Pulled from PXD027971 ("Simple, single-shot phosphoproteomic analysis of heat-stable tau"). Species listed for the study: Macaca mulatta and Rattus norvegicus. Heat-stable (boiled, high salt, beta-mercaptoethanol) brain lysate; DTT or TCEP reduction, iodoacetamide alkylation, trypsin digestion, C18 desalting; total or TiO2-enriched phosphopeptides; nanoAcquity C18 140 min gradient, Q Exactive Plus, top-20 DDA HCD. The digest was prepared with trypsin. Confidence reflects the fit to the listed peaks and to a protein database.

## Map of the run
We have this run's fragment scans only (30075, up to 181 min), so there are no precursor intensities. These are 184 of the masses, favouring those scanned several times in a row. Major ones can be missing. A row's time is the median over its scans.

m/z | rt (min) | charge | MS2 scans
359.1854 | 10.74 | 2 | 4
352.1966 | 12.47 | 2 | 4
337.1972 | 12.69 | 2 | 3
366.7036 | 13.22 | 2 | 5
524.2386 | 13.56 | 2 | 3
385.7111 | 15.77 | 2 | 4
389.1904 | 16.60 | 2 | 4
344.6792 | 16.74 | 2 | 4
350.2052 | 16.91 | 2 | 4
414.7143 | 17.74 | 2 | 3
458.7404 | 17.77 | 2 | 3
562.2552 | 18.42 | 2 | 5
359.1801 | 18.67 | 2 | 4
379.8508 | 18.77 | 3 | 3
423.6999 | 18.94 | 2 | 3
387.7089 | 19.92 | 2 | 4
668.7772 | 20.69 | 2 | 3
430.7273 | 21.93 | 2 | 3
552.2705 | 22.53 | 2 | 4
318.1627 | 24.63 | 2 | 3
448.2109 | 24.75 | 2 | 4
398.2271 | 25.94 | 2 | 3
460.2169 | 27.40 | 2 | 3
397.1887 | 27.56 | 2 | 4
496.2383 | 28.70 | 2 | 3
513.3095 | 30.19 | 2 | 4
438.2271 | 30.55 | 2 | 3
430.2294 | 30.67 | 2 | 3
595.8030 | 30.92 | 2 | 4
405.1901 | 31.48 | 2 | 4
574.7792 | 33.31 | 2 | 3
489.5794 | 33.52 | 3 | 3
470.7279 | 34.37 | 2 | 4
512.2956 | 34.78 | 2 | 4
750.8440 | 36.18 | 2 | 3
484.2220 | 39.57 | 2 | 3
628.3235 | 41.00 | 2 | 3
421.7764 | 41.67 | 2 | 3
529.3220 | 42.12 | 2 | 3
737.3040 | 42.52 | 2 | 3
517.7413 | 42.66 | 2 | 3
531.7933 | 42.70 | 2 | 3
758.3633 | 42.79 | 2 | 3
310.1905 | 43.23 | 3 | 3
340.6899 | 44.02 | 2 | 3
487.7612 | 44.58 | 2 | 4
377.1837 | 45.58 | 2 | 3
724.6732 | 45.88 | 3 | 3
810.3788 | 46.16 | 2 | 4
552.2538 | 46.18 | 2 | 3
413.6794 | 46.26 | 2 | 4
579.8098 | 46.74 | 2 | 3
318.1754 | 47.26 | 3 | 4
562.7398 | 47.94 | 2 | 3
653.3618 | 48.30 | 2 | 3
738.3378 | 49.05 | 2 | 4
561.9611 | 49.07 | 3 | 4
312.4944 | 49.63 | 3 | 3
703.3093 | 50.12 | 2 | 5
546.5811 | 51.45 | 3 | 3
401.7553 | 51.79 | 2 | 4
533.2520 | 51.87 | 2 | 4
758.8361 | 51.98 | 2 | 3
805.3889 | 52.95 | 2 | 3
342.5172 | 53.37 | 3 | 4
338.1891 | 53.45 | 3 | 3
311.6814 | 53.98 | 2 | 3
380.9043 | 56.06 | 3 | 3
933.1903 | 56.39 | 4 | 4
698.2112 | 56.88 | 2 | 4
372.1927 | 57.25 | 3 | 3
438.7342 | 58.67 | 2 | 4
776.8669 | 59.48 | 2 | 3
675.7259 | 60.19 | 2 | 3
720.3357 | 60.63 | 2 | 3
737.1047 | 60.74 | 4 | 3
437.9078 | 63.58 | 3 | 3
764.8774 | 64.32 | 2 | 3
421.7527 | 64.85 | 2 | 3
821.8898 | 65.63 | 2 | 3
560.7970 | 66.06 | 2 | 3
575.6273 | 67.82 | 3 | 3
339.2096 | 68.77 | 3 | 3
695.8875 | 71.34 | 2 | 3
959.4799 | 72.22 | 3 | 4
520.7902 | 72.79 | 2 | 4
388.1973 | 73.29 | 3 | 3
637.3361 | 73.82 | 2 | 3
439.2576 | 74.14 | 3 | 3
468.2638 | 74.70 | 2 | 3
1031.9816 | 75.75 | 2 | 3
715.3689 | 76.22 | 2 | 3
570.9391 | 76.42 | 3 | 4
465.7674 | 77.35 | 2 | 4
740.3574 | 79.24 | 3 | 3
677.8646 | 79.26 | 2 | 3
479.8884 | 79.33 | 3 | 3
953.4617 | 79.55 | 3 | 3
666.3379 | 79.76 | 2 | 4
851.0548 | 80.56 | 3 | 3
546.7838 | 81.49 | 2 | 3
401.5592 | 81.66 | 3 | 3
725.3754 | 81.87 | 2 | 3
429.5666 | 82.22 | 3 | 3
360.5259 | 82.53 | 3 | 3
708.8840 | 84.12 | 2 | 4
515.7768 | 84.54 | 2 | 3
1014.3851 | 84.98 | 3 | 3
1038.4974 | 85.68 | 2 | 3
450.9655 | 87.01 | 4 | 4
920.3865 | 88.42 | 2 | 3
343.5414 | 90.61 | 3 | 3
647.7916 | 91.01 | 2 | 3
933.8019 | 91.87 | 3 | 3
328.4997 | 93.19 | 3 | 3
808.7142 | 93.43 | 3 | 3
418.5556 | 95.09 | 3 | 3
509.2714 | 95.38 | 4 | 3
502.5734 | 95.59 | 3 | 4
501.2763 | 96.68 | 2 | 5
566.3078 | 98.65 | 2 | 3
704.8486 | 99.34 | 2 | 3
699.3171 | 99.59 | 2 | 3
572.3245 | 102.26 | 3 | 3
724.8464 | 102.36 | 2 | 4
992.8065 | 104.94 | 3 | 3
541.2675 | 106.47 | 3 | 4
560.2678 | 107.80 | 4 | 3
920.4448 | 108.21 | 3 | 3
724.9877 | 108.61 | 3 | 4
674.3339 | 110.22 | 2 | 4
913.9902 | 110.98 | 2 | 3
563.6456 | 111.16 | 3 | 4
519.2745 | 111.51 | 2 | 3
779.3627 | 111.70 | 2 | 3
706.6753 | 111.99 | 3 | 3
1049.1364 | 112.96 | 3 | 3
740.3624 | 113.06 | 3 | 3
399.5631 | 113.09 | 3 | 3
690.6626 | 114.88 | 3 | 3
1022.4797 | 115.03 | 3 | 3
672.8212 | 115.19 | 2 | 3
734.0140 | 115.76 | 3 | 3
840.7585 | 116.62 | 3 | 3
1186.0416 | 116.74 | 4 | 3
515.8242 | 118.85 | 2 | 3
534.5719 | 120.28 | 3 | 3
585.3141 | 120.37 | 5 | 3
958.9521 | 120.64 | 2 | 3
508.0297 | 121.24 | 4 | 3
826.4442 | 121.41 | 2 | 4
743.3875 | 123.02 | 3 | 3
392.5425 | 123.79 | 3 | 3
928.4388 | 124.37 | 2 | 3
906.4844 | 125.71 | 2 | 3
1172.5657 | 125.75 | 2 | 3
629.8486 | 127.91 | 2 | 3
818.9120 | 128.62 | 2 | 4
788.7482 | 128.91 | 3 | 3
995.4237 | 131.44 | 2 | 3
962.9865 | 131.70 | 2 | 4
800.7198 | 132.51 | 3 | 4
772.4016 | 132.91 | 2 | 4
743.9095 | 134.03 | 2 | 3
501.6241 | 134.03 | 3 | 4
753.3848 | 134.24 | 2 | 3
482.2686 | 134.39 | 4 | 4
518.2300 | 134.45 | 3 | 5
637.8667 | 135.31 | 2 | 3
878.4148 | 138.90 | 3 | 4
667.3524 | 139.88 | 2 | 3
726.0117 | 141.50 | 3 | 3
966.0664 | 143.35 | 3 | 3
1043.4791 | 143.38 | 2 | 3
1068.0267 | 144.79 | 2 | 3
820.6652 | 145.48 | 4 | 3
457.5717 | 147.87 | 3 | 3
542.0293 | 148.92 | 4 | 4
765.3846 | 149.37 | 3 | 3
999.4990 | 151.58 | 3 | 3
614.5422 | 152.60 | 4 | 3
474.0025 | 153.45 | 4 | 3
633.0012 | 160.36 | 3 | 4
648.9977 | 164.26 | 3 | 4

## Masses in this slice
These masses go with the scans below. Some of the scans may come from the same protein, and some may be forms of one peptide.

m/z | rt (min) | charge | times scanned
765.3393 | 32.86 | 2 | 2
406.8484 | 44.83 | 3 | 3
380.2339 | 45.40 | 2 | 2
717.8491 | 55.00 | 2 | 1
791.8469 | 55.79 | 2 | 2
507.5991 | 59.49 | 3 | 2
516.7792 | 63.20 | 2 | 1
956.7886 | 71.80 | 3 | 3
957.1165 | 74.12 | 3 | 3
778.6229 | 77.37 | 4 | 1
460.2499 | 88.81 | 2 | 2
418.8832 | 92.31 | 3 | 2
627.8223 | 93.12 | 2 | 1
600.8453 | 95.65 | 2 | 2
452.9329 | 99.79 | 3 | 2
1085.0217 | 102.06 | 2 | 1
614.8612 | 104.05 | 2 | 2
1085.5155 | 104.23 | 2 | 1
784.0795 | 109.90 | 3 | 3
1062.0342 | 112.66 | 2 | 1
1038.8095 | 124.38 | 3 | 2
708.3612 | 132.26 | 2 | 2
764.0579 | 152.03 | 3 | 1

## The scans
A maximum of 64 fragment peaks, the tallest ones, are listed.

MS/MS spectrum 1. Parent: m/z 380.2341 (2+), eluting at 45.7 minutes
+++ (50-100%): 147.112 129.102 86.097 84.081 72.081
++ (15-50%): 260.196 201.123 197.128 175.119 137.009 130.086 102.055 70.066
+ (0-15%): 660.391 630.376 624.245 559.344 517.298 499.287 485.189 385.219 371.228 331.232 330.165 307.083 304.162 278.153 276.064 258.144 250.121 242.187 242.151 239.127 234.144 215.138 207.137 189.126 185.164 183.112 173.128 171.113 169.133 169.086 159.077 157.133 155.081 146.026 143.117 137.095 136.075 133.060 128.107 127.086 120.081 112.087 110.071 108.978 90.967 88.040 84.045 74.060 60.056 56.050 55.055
Sequence: VTEVALK
Reliability: 0.99
Fragment ions:
147.112  y(1)
260.196  y(2)
331.232  y(3)
559.344  y(5)
660.391  y(6)
201.123  b(2)
330.165  b(3)
129.102  y(1)-H2O
130.086  y(1)-NH3
242.187  y(2)-H2O
183.112  b(2)-H2O
173.128  a(2)
371.228  prec-H2O++
72.081  imm(V)
74.060  imm(T)
84.045  imm(E-H2O)
84.081  imm(K-NH3)
86.097  imm(L/I)
102.055  imm(E)

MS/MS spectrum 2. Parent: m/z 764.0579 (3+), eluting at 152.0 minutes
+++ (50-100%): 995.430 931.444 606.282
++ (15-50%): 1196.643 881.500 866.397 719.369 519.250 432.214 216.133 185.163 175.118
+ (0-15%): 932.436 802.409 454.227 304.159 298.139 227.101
Sequence: VLSKPAEGVVSEVEM(ox)LSSQER
Reliability: 0.99
Fragment ions:
175.118  y(1)
304.159  y(2)
432.214  y(3)
519.250  y(4)
606.282  y(5)
719.369  y(6)
866.397  y(7)
995.430  y(8)
881.500  b(9)
1196.643  b(12)
931.444  y(8)-CH4SO
185.163  a(2)
216.133  int. SK
298.139  int. PAE
454.227  int. PAEGV

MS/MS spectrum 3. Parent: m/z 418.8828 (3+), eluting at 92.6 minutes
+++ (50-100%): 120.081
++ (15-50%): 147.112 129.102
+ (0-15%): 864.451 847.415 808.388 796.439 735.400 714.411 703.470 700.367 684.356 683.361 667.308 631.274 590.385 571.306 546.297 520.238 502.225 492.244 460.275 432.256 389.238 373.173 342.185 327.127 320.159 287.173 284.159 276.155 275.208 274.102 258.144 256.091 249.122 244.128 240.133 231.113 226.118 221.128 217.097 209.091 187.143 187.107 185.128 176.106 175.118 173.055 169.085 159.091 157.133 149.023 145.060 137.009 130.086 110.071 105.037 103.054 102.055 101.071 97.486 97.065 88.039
Sequence: FDKEFQALEK
Reliability: 0.99
Fragment ions:
147.112  y(1)
276.155  y(2)
389.238  y(3)
460.275  y(4)
735.400  y(6)
864.451  y(7)
520.238  b(4)
667.308  b(5)
129.102  y(1)-H2O
130.086  y(1)-NH3
258.144  y(2)-H2O
571.306  y(5)-NH3
847.415  y(7)-NH3
502.225  b(4)-H2O
492.244  a(4)
157.133  int. AL-CO
185.128  int. AL
244.128  int. DK
373.173  int. DKE
88.039  imm(D)
101.071  imm(Q)
102.055  imm(E)
120.081  imm(F)

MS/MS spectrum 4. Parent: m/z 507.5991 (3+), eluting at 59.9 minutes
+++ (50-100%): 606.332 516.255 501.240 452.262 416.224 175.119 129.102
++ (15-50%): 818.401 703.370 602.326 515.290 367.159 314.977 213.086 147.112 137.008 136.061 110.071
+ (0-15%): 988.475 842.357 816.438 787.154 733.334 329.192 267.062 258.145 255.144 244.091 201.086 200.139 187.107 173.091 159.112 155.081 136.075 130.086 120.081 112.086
Sequence: RPPTPGPDTSVSGPR
Reliability: 0.99
Fragment ions:
175.119  y(1)
329.192  y(3)
416.224  y(4)
515.290  y(5)
602.326  y(6)
703.370  y(7)
452.262  b(4)
606.332  b(6)
818.401  b(8)
255.144  y(2)-NH3
988.475  b(10)-H2O
155.081  int. PG
159.112  int. SV-CO
187.107  int. SV
213.086  int. PD
367.159  int. PGPD
112.086  imm(R-NH3)

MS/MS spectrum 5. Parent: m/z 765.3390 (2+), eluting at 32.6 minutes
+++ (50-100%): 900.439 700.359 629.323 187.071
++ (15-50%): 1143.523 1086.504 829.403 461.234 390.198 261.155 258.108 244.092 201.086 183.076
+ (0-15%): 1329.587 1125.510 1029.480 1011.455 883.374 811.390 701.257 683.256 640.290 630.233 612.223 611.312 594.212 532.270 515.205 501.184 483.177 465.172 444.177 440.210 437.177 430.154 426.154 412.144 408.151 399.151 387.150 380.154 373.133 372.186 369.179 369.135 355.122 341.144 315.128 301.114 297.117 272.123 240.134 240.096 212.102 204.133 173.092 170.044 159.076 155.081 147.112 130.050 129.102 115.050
Sequence: EAGEGGEAEAPAAEGGK
Reliability: 0.99
Fragment ions:
147.112  y(1)
204.133  y(2)
261.155  y(3)
390.198  y(4)
461.234  y(5)
532.270  y(6)
629.323  y(7)
700.359  y(8)
829.403  y(9)
900.439  y(10)
1029.480  y(11)
1086.504  y(12)
1143.523  y(13)
1329.587  y(15)
201.086  b(2)
258.108  b(3)
387.150  b(4)
630.233  b(7)
129.102  y(1)-H2O
372.186  y(4)-H2O
611.312  y(7)-H2O
811.390  y(9)-H2O
1125.510  y(13)-H2O
183.076  b(2)-H2O
240.096  b(3)-H2O
369.135  b(4)-H2O
483.177  b(6)-H2O
612.223  b(7)-H2O
683.256  b(8)-H2O
173.092  a(2)
115.050  int. GG
159.076  int. GE-CO
187.071  int. GE
240.134  int. APA
244.092  int. GEG
272.123  int. AEA
301.114  int. GEGG
315.128  int. AGEG
373.133  int. EGGE

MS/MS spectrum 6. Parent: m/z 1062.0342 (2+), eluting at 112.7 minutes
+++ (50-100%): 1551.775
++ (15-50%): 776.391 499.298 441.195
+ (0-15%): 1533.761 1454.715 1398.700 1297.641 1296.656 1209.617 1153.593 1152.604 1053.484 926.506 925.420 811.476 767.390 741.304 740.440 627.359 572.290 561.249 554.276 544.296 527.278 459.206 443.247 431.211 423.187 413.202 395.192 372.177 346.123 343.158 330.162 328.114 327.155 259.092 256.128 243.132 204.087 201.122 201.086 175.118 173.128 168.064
Sequence: EESLLPGTSGPEDALQPVQR
Reliability: 0.99
Fragment ions:
175.118  y(1)
499.298  y(4)
627.359  y(5)
740.440  y(6)
811.476  y(7)
926.506  y(8)
1152.604  y(10)
1209.617  y(11)
1296.656  y(12)
1454.715  y(14)
1551.775  y(15)
776.391  y(15)++
259.092  b(2)
346.123  b(3)
459.206  b(4)
572.290  b(5)
1533.761  y(15)-H2O
767.390  y(15)-H2O++
328.114  b(3)-H2O
441.195  b(4)-H2O
554.276  b(5)-H2O
431.211  a(4)
544.296  a(5)
173.128  int. SL-CO
201.122  int. SL
256.128  int. PGT
343.158  int. PGTS
443.247  int. ESLL

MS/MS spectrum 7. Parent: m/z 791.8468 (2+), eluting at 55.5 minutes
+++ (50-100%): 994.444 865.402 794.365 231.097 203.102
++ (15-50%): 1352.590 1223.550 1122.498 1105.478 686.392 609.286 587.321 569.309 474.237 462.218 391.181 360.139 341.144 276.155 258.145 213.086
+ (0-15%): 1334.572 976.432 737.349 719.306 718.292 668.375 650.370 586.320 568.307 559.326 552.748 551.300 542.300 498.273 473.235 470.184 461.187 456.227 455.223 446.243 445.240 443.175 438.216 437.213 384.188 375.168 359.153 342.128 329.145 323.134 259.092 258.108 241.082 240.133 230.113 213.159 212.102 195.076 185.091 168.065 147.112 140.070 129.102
Sequence: TEETQEAGQFADEK
Reliability: 0.99
Fragment ions:
147.112  y(1)
276.155  y(2)
391.181  y(3)
462.218  y(4)
609.286  y(5)
737.349  y(6)
794.365  y(7)
865.402  y(8)
994.444  y(9)
1122.498  y(10)
1223.550  y(11)
1352.590  y(12)
231.097  b(2)
360.139  b(3)
461.187  b(4)
718.292  b(6)
129.102  y(1)-H2O
258.145  y(2)-H2O
976.432  y(9)-H2O
1105.478  y(10)-NH3
552.748  y(10)-H2O++
1334.572  y(12)-H2O
213.086  b(2)-H2O
342.128  b(3)-H2O
443.175  b(4)-H2O
203.102  a(2)
212.102  int. TQ-H2O
230.113  int. TQ
241.082  int. EE-H2O
258.108  int. QE
259.092  int. EE
329.145  int. QEA
341.144  int. ETQ-H2O
359.153  int. ETQ

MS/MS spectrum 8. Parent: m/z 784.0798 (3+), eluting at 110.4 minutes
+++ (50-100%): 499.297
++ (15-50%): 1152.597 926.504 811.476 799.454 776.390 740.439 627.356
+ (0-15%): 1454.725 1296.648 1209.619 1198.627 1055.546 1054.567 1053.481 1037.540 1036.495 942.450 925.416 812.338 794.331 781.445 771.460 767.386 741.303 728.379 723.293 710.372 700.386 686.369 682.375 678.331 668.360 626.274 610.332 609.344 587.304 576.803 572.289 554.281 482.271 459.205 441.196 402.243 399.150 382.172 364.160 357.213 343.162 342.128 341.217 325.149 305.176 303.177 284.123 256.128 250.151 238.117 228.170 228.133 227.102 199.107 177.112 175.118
Relative to scan 6, this peptide measures about 227.16 Da heavier. Shared peaks include scan 6's y(6), y(7), y(8), y(10), y(11), y(12), y(14) and y(15)++. Moved by the same mass: scan 6's b(4) to 686.369 (b(6) here), b(5) to 799.454 (b(7) here).
Sequence: VKEESLLPGTSGPEDALQPVQR
Reliability: 0.99
Fragment ions:
175.118  y(1)
303.177  y(2)
402.243  y(3)
499.297  y(4)
250.151  y(4)++
627.356  y(5)
740.439  y(6)
811.476  y(7)
926.504  y(8)
1055.546  y(9)
1152.597  y(10)
576.803  y(10)++
1209.619  y(11)
1296.648  y(12)
1454.725  y(14)
776.390  y(15)++
228.170  b(2)
357.213  b(3)
686.369  b(6)
799.454  b(7)
1054.567  b(10)
1198.627  b(12)
482.271  y(4)-NH3
610.332  y(5)-NH3
767.386  y(15)-H2O++
668.360  b(6)-H2O
781.445  b(7)-H2O
1037.540  b(10)-NH3
771.460  a(7)
199.107  int. PE-CO
227.102  int. PE
228.133  int. VQ
238.117  int. PGT-H2O
256.128  int. PGT
284.123  int. GPE
342.128  int. PED
343.162  int. PGTS
399.150  int. GPED
459.205  int. EESL

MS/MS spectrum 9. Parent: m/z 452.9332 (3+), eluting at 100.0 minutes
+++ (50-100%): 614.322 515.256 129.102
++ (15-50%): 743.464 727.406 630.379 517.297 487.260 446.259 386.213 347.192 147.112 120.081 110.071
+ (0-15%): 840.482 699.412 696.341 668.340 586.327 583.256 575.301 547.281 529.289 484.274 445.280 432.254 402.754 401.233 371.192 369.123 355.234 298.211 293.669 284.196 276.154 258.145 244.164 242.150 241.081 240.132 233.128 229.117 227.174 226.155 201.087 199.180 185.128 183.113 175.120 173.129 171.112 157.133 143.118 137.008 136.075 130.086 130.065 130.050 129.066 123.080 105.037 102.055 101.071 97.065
Sequence: RTQEVLLAVAEK
Reliability: 0.99
Fragment ions:
147.112  y(1)
276.154  y(2)
347.192  y(3)
446.259  y(4)
517.297  y(5)
630.379  y(6)
743.464  y(7)
386.213  b(3)
515.256  b(4)
614.322  b(5)
727.406  b(6)
840.482  b(7)
129.102  y(1)-H2O
130.086  y(1)-NH3
258.145  y(2)-H2O
487.260  a(4)
586.327  a(5)
699.412  a(6)
143.118  int. AV-CO
157.133  int. LA-CO
171.112  int. AV
185.128  int. LA
199.180  int. LL-CO
201.087  int. AE
227.174  int. LL
229.117  int. EV
242.150  int. AVA
284.196  int. LAV
298.211  int. LLA
355.234  int. LAVA
371.192  int. AVAE
101.071  imm(Q)
102.055  imm(E)

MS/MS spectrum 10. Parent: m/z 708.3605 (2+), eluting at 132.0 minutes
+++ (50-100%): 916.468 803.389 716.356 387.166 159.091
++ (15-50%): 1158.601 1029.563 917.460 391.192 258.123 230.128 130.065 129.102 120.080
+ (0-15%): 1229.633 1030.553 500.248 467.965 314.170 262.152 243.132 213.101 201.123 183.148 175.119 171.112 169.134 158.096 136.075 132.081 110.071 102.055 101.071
Sequence: WAELLSPLDESR
Reliability: 0.99
Fragment ions:
175.119  y(1)
262.152  y(2)
391.192  y(3)
716.356  y(6)
803.389  y(7)
916.468  y(8)
1029.563  y(9)
1158.601  y(10)
1229.633  y(11)
258.123  b(2)
387.166  b(3)
500.248  b(4)
230.128  a(2)
201.123  int. LS
243.132  int. EL
314.170  int. AEL
102.055  imm(E)
159.091  imm(W)

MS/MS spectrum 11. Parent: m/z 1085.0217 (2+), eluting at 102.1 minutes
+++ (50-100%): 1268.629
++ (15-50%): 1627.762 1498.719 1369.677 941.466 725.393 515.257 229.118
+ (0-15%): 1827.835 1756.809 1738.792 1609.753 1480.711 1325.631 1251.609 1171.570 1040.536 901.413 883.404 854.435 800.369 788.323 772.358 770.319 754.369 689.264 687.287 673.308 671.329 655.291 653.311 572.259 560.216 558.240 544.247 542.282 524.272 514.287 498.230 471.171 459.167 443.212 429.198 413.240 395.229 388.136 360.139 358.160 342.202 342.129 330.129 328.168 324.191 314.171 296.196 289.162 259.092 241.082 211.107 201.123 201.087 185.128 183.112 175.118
Sequence: EVIAEEETPMVSEPLPENR
Reliability: 0.99
Fragment ions:
175.118  y(1)
289.162  y(2)
515.257  y(4)
725.393  y(6)
854.435  y(7)
941.466  y(8)
1040.536  y(9)
1171.570  y(10)
1268.629  y(11)
1369.677  y(12)
1498.719  y(13)
1627.762  y(14)
1756.809  y(15)
1827.835  y(16)
229.118  b(2)
342.202  b(3)
413.240  b(4)
542.282  b(5)
671.329  b(6)
800.369  b(7)
901.413  b(8)
498.230  y(4)-NH3
1251.609  y(11)-NH3
1480.711  y(13)-H2O
1609.753  y(14)-H2O
1738.792  y(15)-H2O
211.107  b(2)-H2O
324.191  b(3)-H2O
395.229  b(4)-H2O
524.272  b(5)-H2O
653.311  b(6)-H2O
883.404  b(8)-H2O
201.123  a(2)
514.287  a(5)
185.128  int. IA
201.087  int. AE
241.082  int. EE-H2O
259.092  int. EE
314.171  int. IAE
328.168  int. PMV
330.129  int. AEE
342.129  int. EET-H2O
360.139  int. EET
388.136  int. EEE
443.212  int. IAEE
544.247  int. PMVSE

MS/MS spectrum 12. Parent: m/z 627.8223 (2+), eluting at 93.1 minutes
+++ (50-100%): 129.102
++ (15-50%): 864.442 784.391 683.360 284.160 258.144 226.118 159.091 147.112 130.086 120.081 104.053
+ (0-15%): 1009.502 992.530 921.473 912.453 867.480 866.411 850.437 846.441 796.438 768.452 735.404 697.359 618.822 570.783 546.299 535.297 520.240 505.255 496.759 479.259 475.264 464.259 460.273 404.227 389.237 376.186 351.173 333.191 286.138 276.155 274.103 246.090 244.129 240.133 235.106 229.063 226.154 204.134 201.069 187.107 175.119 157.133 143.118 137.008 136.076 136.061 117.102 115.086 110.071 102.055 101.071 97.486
The same neutral mass as scan 3, in a different charge state. Shared peaks include scan 3's b(4), y(1), y(2), y(3), y(4), y(6) and y(7).
Sequence: FDKEFQALEK
Reliability: 0.99
Fragment ions:
147.112  y(1)
276.155  y(2)
389.237  y(3)
460.273  y(4)
735.404  y(6)
864.442  y(7)
992.530  y(8)
520.240  b(4)
866.411  b(7)
129.102  y(1)-H2O
130.086  y(1)-NH3
258.144  y(2)-H2O
846.441  y(7)-H2O
235.106  a(2)
618.822  prec-H2O++
101.071  imm(Q)
102.055  imm(E)
120.081  imm(F)
Likely interfering peptide: LGDTALHAAAWK [z=2] - b(3) 286.138, y(2) 333.191, y(3) 404.227, y(4) 475.264, y(5) 546.299, y(6) 683.360, y(7) 796.438, b(9) 850.437, y(8) 867.480, b(10) 921.473

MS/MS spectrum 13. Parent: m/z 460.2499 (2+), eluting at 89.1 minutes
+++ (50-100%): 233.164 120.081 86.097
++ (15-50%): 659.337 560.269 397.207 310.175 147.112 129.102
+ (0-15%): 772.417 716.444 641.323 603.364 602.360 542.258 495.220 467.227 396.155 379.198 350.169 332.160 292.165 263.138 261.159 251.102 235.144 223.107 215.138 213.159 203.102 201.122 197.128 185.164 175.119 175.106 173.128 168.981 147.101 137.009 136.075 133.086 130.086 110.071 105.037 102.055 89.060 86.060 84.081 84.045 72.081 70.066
Sequence: FIVYSYK
Reliability: 0.99
Fragment ions:
147.112  y(1)
310.175  y(2)
397.207  y(3)
560.269  y(4)
659.337  y(5)
772.417  y(6)
261.159  b(2)
129.102  y(1)-H2O
130.086  y(1)-NH3
292.165  y(2)-H2O
379.198  y(3)-H2O
542.258  y(4)-H2O
641.323  y(5)-H2O
233.164  a(2)
185.164  int. IV-CO
213.159  int. IV
223.107  int. YS-CO
235.144  int. VY-CO
251.102  int. YS
263.138  int. VY
332.160  int. VYS-H2O
350.169  int. VYS
72.081  imm(V)
84.081  imm(K-NH3)
86.097  imm(L/I)
120.081  imm(F)
136.075  imm(Y)

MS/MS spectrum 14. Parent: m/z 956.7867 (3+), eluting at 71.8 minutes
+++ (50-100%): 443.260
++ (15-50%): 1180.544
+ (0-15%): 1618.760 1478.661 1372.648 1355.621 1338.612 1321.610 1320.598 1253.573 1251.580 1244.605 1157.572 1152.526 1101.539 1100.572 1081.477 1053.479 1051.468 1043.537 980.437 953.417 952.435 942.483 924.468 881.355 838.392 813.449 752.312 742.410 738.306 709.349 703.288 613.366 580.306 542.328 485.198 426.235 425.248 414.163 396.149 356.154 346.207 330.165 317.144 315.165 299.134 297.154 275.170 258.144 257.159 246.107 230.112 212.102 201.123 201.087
Sequence: TVEIHEENEVASGTQSGGTEAEAVPAQK
Reliability: 0.99
Fragment ions:
275.170  y(2)
346.207  y(3)
443.260  y(4)
542.328  y(5)
613.366  y(6)
742.410  y(7)
813.449  y(8)
942.483  y(9)
1043.537  y(10)
1157.572  y(12)
1244.605  y(13)
201.123  b(2)
330.165  b(3)
580.306  b(5)
709.349  b(6)
838.392  b(7)
952.435  b(8)
1081.477  b(9)
1180.544  b(10)
1251.580  b(11)
1338.612  b(12)
257.159  y(2)-H2O
258.144  y(2)-NH3
425.248  y(4)-H2O
426.235  y(4)-NH3
924.468  y(9)-H2O
1320.598  b(12)-H2O
1478.661  b(14)-H2O
1053.479  a(9)
201.087  int. EA
212.102  int. TQ-H2O
230.112  int. TQ
246.107  int. SGT
297.154  int. PAQ
299.134  int. TQS-H2O
315.165  int. VASG
317.144  int. TQS
396.149  int. HEE
1321.610  b(12)-H2O M+1

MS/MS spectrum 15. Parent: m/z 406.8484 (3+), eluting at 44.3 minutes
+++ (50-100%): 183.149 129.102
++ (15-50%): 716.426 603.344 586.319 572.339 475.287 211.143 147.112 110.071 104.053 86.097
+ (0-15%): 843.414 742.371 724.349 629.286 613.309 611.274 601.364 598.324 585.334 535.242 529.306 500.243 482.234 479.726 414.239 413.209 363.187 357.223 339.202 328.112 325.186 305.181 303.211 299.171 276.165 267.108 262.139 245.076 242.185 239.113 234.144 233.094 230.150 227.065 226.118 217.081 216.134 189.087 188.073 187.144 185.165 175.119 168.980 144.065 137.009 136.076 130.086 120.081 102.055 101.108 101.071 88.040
Sequence: MEDTLEHTDK
Reliability: 0.99
Fragment ions:
147.112  y(1)
262.139  y(2)
363.187  y(3)
500.243  y(4)
629.286  y(5)
742.371  y(6)
843.414  y(7)
479.726  y(8)++
129.102  y(1)-H2O
130.086  y(1)-NH3
482.234  y(4)-H2O
611.274  y(5)-H2O
413.209  y(7)-H2O++
535.242  y(9)-H2O++
233.094  a(2)
86.097  imm(L/I)
88.040  imm(D)
101.108  imm(K)
102.055  imm(E)
104.053  imm(M)
110.071  imm(H)

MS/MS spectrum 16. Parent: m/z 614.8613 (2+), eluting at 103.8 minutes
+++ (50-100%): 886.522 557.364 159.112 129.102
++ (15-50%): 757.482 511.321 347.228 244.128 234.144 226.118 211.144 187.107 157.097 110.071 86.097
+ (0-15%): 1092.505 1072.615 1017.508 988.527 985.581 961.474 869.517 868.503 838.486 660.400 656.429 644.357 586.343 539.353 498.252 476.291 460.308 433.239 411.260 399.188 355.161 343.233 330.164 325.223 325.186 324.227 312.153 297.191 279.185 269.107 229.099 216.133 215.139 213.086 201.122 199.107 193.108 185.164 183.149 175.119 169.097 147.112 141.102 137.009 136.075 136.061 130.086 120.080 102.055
Sequence: GVSVETVPILSK
Reliability: 0.99
Fragment ions:
147.112  y(1)
234.144  y(2)
347.228  y(3)
460.308  y(4)
557.364  y(5)
656.429  y(6)
757.482  y(7)
886.522  y(8)
985.581  y(9)
1072.615  y(10)
586.343  y(11)++
157.097  b(2)
244.128  b(3)
130.086  y(1)-NH3
539.353  y(5)-H2O
868.503  y(8)-H2O
226.118  b(3)-H2O
325.186  b(4)-H2O
129.102  a(2)
216.133  a(3)
159.112  int. VS-CO
169.097  int. VS-H2O
183.149  int. PI-CO
187.107  int. VS
201.122  int. TV
211.144  int. PI
312.153  int. VET-H2O
324.227  int. PIL
330.164  int. VET
411.260  int. TVPI
86.097  imm(L/I)
102.055  imm(E)

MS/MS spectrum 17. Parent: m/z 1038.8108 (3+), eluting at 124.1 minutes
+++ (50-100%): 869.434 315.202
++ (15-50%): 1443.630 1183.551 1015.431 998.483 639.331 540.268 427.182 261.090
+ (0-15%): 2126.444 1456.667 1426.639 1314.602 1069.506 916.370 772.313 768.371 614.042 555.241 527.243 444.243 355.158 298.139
Sequence: MEVEETAGSVPAEELVEMNAEPQEAEPAK
Reliability: 0.90
Fragment ions:
315.202  y(3)
444.243  y(4)
869.434  y(8)
998.483  y(9)
1069.506  y(10)
1183.551  y(11)
1314.602  y(12)
1443.630  y(13)
261.090  b(2)
1426.639  y(13)-NH3
772.313  b(7)-H2O
916.370  b(9)-H2O
1015.431  b(10)-H2O
298.139  int. PAE
355.158  int. EPQ
427.182  int. PAEE
540.268  int. PAEEL
555.241  int. PQEAE
639.331  int. PAEELV

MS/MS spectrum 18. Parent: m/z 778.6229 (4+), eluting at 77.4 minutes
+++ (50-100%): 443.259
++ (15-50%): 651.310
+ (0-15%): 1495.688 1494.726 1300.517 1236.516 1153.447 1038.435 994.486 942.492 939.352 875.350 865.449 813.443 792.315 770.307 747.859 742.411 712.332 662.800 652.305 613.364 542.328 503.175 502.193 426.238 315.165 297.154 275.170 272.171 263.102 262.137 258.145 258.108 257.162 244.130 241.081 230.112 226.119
Compared with scan 14, this peptide measures about 243.12 Da heavier. Recurring here: scan 14's y(2), y(4), y(5), y(6), y(7), y(8) and y(9). Moved by the same mass: that scan's b(11) to 1494.726 (b(13) here).
Sequence: DKTVEIHEENEVASGTQSGGTEAEAVPAQK
Reliability: 0.90
Fragment ions:
275.170  y(2)
443.259  y(4)
542.328  y(5)
613.364  y(6)
742.411  y(7)
813.443  y(8)
942.492  y(9)
244.130  b(2)
662.800  b(11)++
712.332  b(12)++
1494.726  b(13)
747.859  b(13)++
652.305  b(18)+++
257.162  y(2)-H2O
258.145  y(2)-NH3
226.119  b(2)-H2O
426.238  b(4)-H2O
230.112  int. TQ
297.154  int. PAQ
315.165  int. VASG

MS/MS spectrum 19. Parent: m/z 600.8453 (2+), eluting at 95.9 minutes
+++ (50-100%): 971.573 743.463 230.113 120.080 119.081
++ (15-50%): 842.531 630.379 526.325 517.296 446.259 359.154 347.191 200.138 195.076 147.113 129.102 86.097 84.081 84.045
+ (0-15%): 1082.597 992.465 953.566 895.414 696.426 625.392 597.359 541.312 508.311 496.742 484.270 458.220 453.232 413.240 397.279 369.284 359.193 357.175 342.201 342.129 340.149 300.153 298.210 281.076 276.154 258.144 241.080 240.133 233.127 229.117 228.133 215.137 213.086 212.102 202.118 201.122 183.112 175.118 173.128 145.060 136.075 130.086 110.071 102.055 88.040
Relative to scan 9, this peptide measures about 156.10 Da lighter. Shared peaks include scan 9's y(1), y(2), y(3), y(4), y(5), y(6) and y(7). Shifted by that mass: that scan's b(3) to 230.113 (b(2) here), b(4) to 359.154 (b(3) here), b(5) to 458.220 (b(4) here).
Sequence: TQEVLLAVAEK
Reliability: 0.99
Fragment ions:
147.113  y(1)
276.154  y(2)
347.191  y(3)
446.259  y(4)
517.296  y(5)
630.379  y(6)
743.463  y(7)
842.531  y(8)
971.573  y(9)
230.113  b(2)
359.154  b(3)
458.220  b(4)
129.102  y(1)-H2O
130.086  y(1)-NH3
258.144  y(2)-H2O
953.566  y(9)-H2O
1082.597  y(10)-NH3
541.312  y(10)-H2O++
212.102  b(2)-H2O
213.086  b(2)-NH3
342.129  b(3)-NH3
202.118  a(2)
201.122  int. EV-CO
229.117  int. EV
298.210  int. LLA
300.153  int. VAE
342.201  int. EVL
357.175  int. QEV
397.279  int. VLLA
84.045  imm(E-H2O)
84.081  imm(K-NH3)
86.097  imm(L/I)
102.055  imm(E)

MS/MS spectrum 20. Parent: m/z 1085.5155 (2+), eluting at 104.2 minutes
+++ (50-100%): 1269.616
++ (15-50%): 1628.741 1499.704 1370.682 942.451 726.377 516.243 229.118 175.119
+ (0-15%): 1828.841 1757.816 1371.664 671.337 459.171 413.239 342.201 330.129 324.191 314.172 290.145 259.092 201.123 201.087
Compared with scan 11, the neutral mass is about 0.99 Da heavier. Recurring here: that scan's b(2), b(3), b(4) and y(1). Moved by the same mass: scan 11's y(2) to 290.145, y(4) to 516.243, y(6) to 726.377, y(8) to 942.451, y(11) to 1269.616.
Sequence: EVIAEEETPMVSEPLPEN(deam)R
Reliability: 0.99
Fragment ions:
175.119  y(1)
290.145  y(2)
516.243  y(4)
726.377  y(6)
942.451  y(8)
1269.616  y(11)
1370.682  y(12)
1499.704  y(13)
1628.741  y(14)
1828.841  y(16)
229.118  b(2)
342.201  b(3)
413.239  b(4)
324.191  b(3)-H2O
201.123  a(2)
201.087  int. AE
259.092  int. EE
314.172  int. IAE
330.129  int. AEE
459.171  int. AEEE

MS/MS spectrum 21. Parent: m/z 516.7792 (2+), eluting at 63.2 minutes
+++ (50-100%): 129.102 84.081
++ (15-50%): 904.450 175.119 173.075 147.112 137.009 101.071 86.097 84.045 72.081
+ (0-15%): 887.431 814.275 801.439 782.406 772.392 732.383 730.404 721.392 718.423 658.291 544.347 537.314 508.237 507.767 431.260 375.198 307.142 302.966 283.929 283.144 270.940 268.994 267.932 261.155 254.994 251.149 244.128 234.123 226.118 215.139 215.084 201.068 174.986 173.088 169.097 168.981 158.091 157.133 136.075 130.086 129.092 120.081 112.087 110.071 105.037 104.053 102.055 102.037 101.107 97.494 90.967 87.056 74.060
Sequence: KCAADLGLNK
Reliability: 0.99
Fragment ions:
147.112  y(1)
261.155  y(2)
431.260  y(4)
544.347  y(5)
730.404  y(7)
801.439  y(8)
904.450  y(9)
772.392  b(8)
129.102  y(1)-H2O
130.086  y(1)-NH3
244.128  y(2)-NH3
887.431  y(9)-NH3
215.084  b(2)-NH3
101.107  a(1)
507.767  prec-H2O++
84.081  imm(K-NH3)
86.097  imm(L/I)
87.056  imm(N)

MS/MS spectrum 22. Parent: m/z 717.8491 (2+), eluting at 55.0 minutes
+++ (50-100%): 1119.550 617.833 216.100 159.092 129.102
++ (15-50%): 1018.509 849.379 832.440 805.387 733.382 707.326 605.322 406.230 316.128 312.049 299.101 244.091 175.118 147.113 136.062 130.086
Sequence: WETGEVQAQSATK
Reliability: 0.99
Fragment ions:
147.113  y(1)
406.230  y(4)
605.322  y(6)
733.382  y(7)
832.440  y(8)
1018.509  y(10)
1119.550  y(11)
316.128  b(2)
129.102  y(1)-H2O
130.086  y(1)-NH3
159.092  imm(W)

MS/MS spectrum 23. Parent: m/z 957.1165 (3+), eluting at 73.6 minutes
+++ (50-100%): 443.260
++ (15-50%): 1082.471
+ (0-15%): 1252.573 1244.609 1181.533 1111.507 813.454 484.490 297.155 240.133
Relative to scan 14, the neutral mass is about 0.99 Da heavier. Shared peaks include scan 14's y(4), y(8) and y(13). Shifted by that mass: scan 14's b(9) to 1082.471, b(10) to 1181.533, b(11) to 1252.573.
Sequence: TVEIHEEN(deam)EVASGTQSGGTEAEAVPAQK
Reliability: 0.50
Fragment ions:
443.260  y(4)
813.454  y(8)
1244.609  y(13)
1082.471  b(9)
1181.533  b(10)
1252.573  b(11)
297.155  int. PAQ

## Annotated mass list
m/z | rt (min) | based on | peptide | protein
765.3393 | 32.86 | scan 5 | EAGEGGEAEAPAAEGGK | MARCKS
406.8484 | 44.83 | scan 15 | MEDTLEHTDK | A kinase-anchoring proteins AKAP-5 and AKAP-12 calmodulin (CaM)-binding domain-containing protein (G7MQ44)
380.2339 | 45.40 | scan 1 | VTEVALK | A kinase-anchoring proteins AKAP-5 and AKAP-12 calmodulin (CaM)-binding domain-containing protein (G7MQ44)
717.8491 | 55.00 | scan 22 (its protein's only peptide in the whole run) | WETGEVQAQSATK | LSP1 (rests on one peptide)
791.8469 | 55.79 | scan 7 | TEETQEAGQFADEK | A kinase-anchoring proteins AKAP-5 and AKAP-12 calmodulin (CaM)-binding domain-containing protein (G7MQ44)
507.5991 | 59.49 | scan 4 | RPPTPGPDTSVSGPR | PRR36
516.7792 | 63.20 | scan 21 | KCAADLGLNK | HINT1
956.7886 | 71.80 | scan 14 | TVEIHEENEVASGTQSGGTEAEAVPAQK | A kinase-anchoring proteins AKAP-5 and AKAP-12 calmodulin (CaM)-binding domain-containing protein (G7MQ44)
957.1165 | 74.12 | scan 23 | TVEIHEEN(deam)EVASGTQSGGTEAEAVPAQK (uncertain) | A kinase-anchoring proteins AKAP-5 and AKAP-12 calmodulin (CaM)-binding domain-containing protein (G7MQ44), if the peptide is right
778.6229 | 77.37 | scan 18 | DKTVEIHEENEVASGTQSGGTEAEAVPAQK | A kinase-anchoring proteins AKAP-5 and AKAP-12 calmodulin (CaM)-binding domain-containing protein (G7MQ44)
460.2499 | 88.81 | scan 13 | FIVYSYK | GMFB
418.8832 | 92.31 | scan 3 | FDKEFQALEK | NAP1L5
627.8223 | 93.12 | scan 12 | FDKEFQALEK | NAP1L5
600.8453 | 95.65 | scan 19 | TQEVLLAVAEK | A kinase-anchoring proteins AKAP-5 and AKAP-12 calmodulin (CaM)-binding domain-containing protein (G7MQ44)
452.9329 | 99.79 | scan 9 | RTQEVLLAVAEK | A kinase-anchoring proteins AKAP-5 and AKAP-12 calmodulin (CaM)-binding domain-containing protein (G7MQ44)
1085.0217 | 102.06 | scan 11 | EVIAEEETPMVSEPLPENR | A kinase-anchoring proteins AKAP-5 and AKAP-12 calmodulin (CaM)-binding domain-containing protein (G7MQ44)
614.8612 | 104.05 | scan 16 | GVSVETVPILSK | A kinase-anchoring proteins AKAP-5 and AKAP-12 calmodulin (CaM)-binding domain-containing protein (G7MQ44)
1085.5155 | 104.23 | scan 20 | EVIAEEETPMVSEPLPEN(deam)R | A kinase-anchoring proteins AKAP-5 and AKAP-12 calmodulin (CaM)-binding domain-containing protein (G7MQ44)
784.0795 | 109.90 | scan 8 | VKEESLLPGTSGPEDALQPVQR | A kinase-anchoring proteins AKAP-5 and AKAP-12 calmodulin (CaM)-binding domain-containing protein (G7MQ44)
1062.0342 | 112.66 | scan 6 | EESLLPGTSGPEDALQPVQR | A kinase-anchoring proteins AKAP-5 and AKAP-12 calmodulin (CaM)-binding domain-containing protein (G7MQ44)
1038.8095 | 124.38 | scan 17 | MEVEETAGSVPAEELVEMNAEPQEAEPAK | A kinase-anchoring proteins AKAP-5 and AKAP-12 calmodulin (CaM)-binding domain-containing protein (G7MQ44)
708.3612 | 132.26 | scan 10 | WAELLSPLDESR | PRR36
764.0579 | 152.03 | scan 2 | VLSKPAEGVVSEVEM(ox)LSSQER | A kinase-anchoring proteins AKAP-5 and AKAP-12 calmodulin (CaM)-binding domain-containing protein (G7MQ44)

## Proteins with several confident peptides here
- Scans 1, 2, 6, 7, 8, 9, 11, 14, 15, 16, 17, 18, 19 and 20: 13 peptides of A kinase-anchoring proteins AKAP-5 and AKAP-12 calmodulin (CaM)-binding domain-containing protein (EGK_15252, G7MQ44). These scans cover residues 379-407, 434-454, 886-904, 984-1017, 1135-1164, 1185-1220 and 1245-1251 of its 1729 residues. Scan 23 may belong here too.
- Scans 4 and 10: 2 peptides of Proline rich 36 (PRR36, F7AVI8). These scans cover residues 1057-1071 and 1285-1296 of its 1326 residues.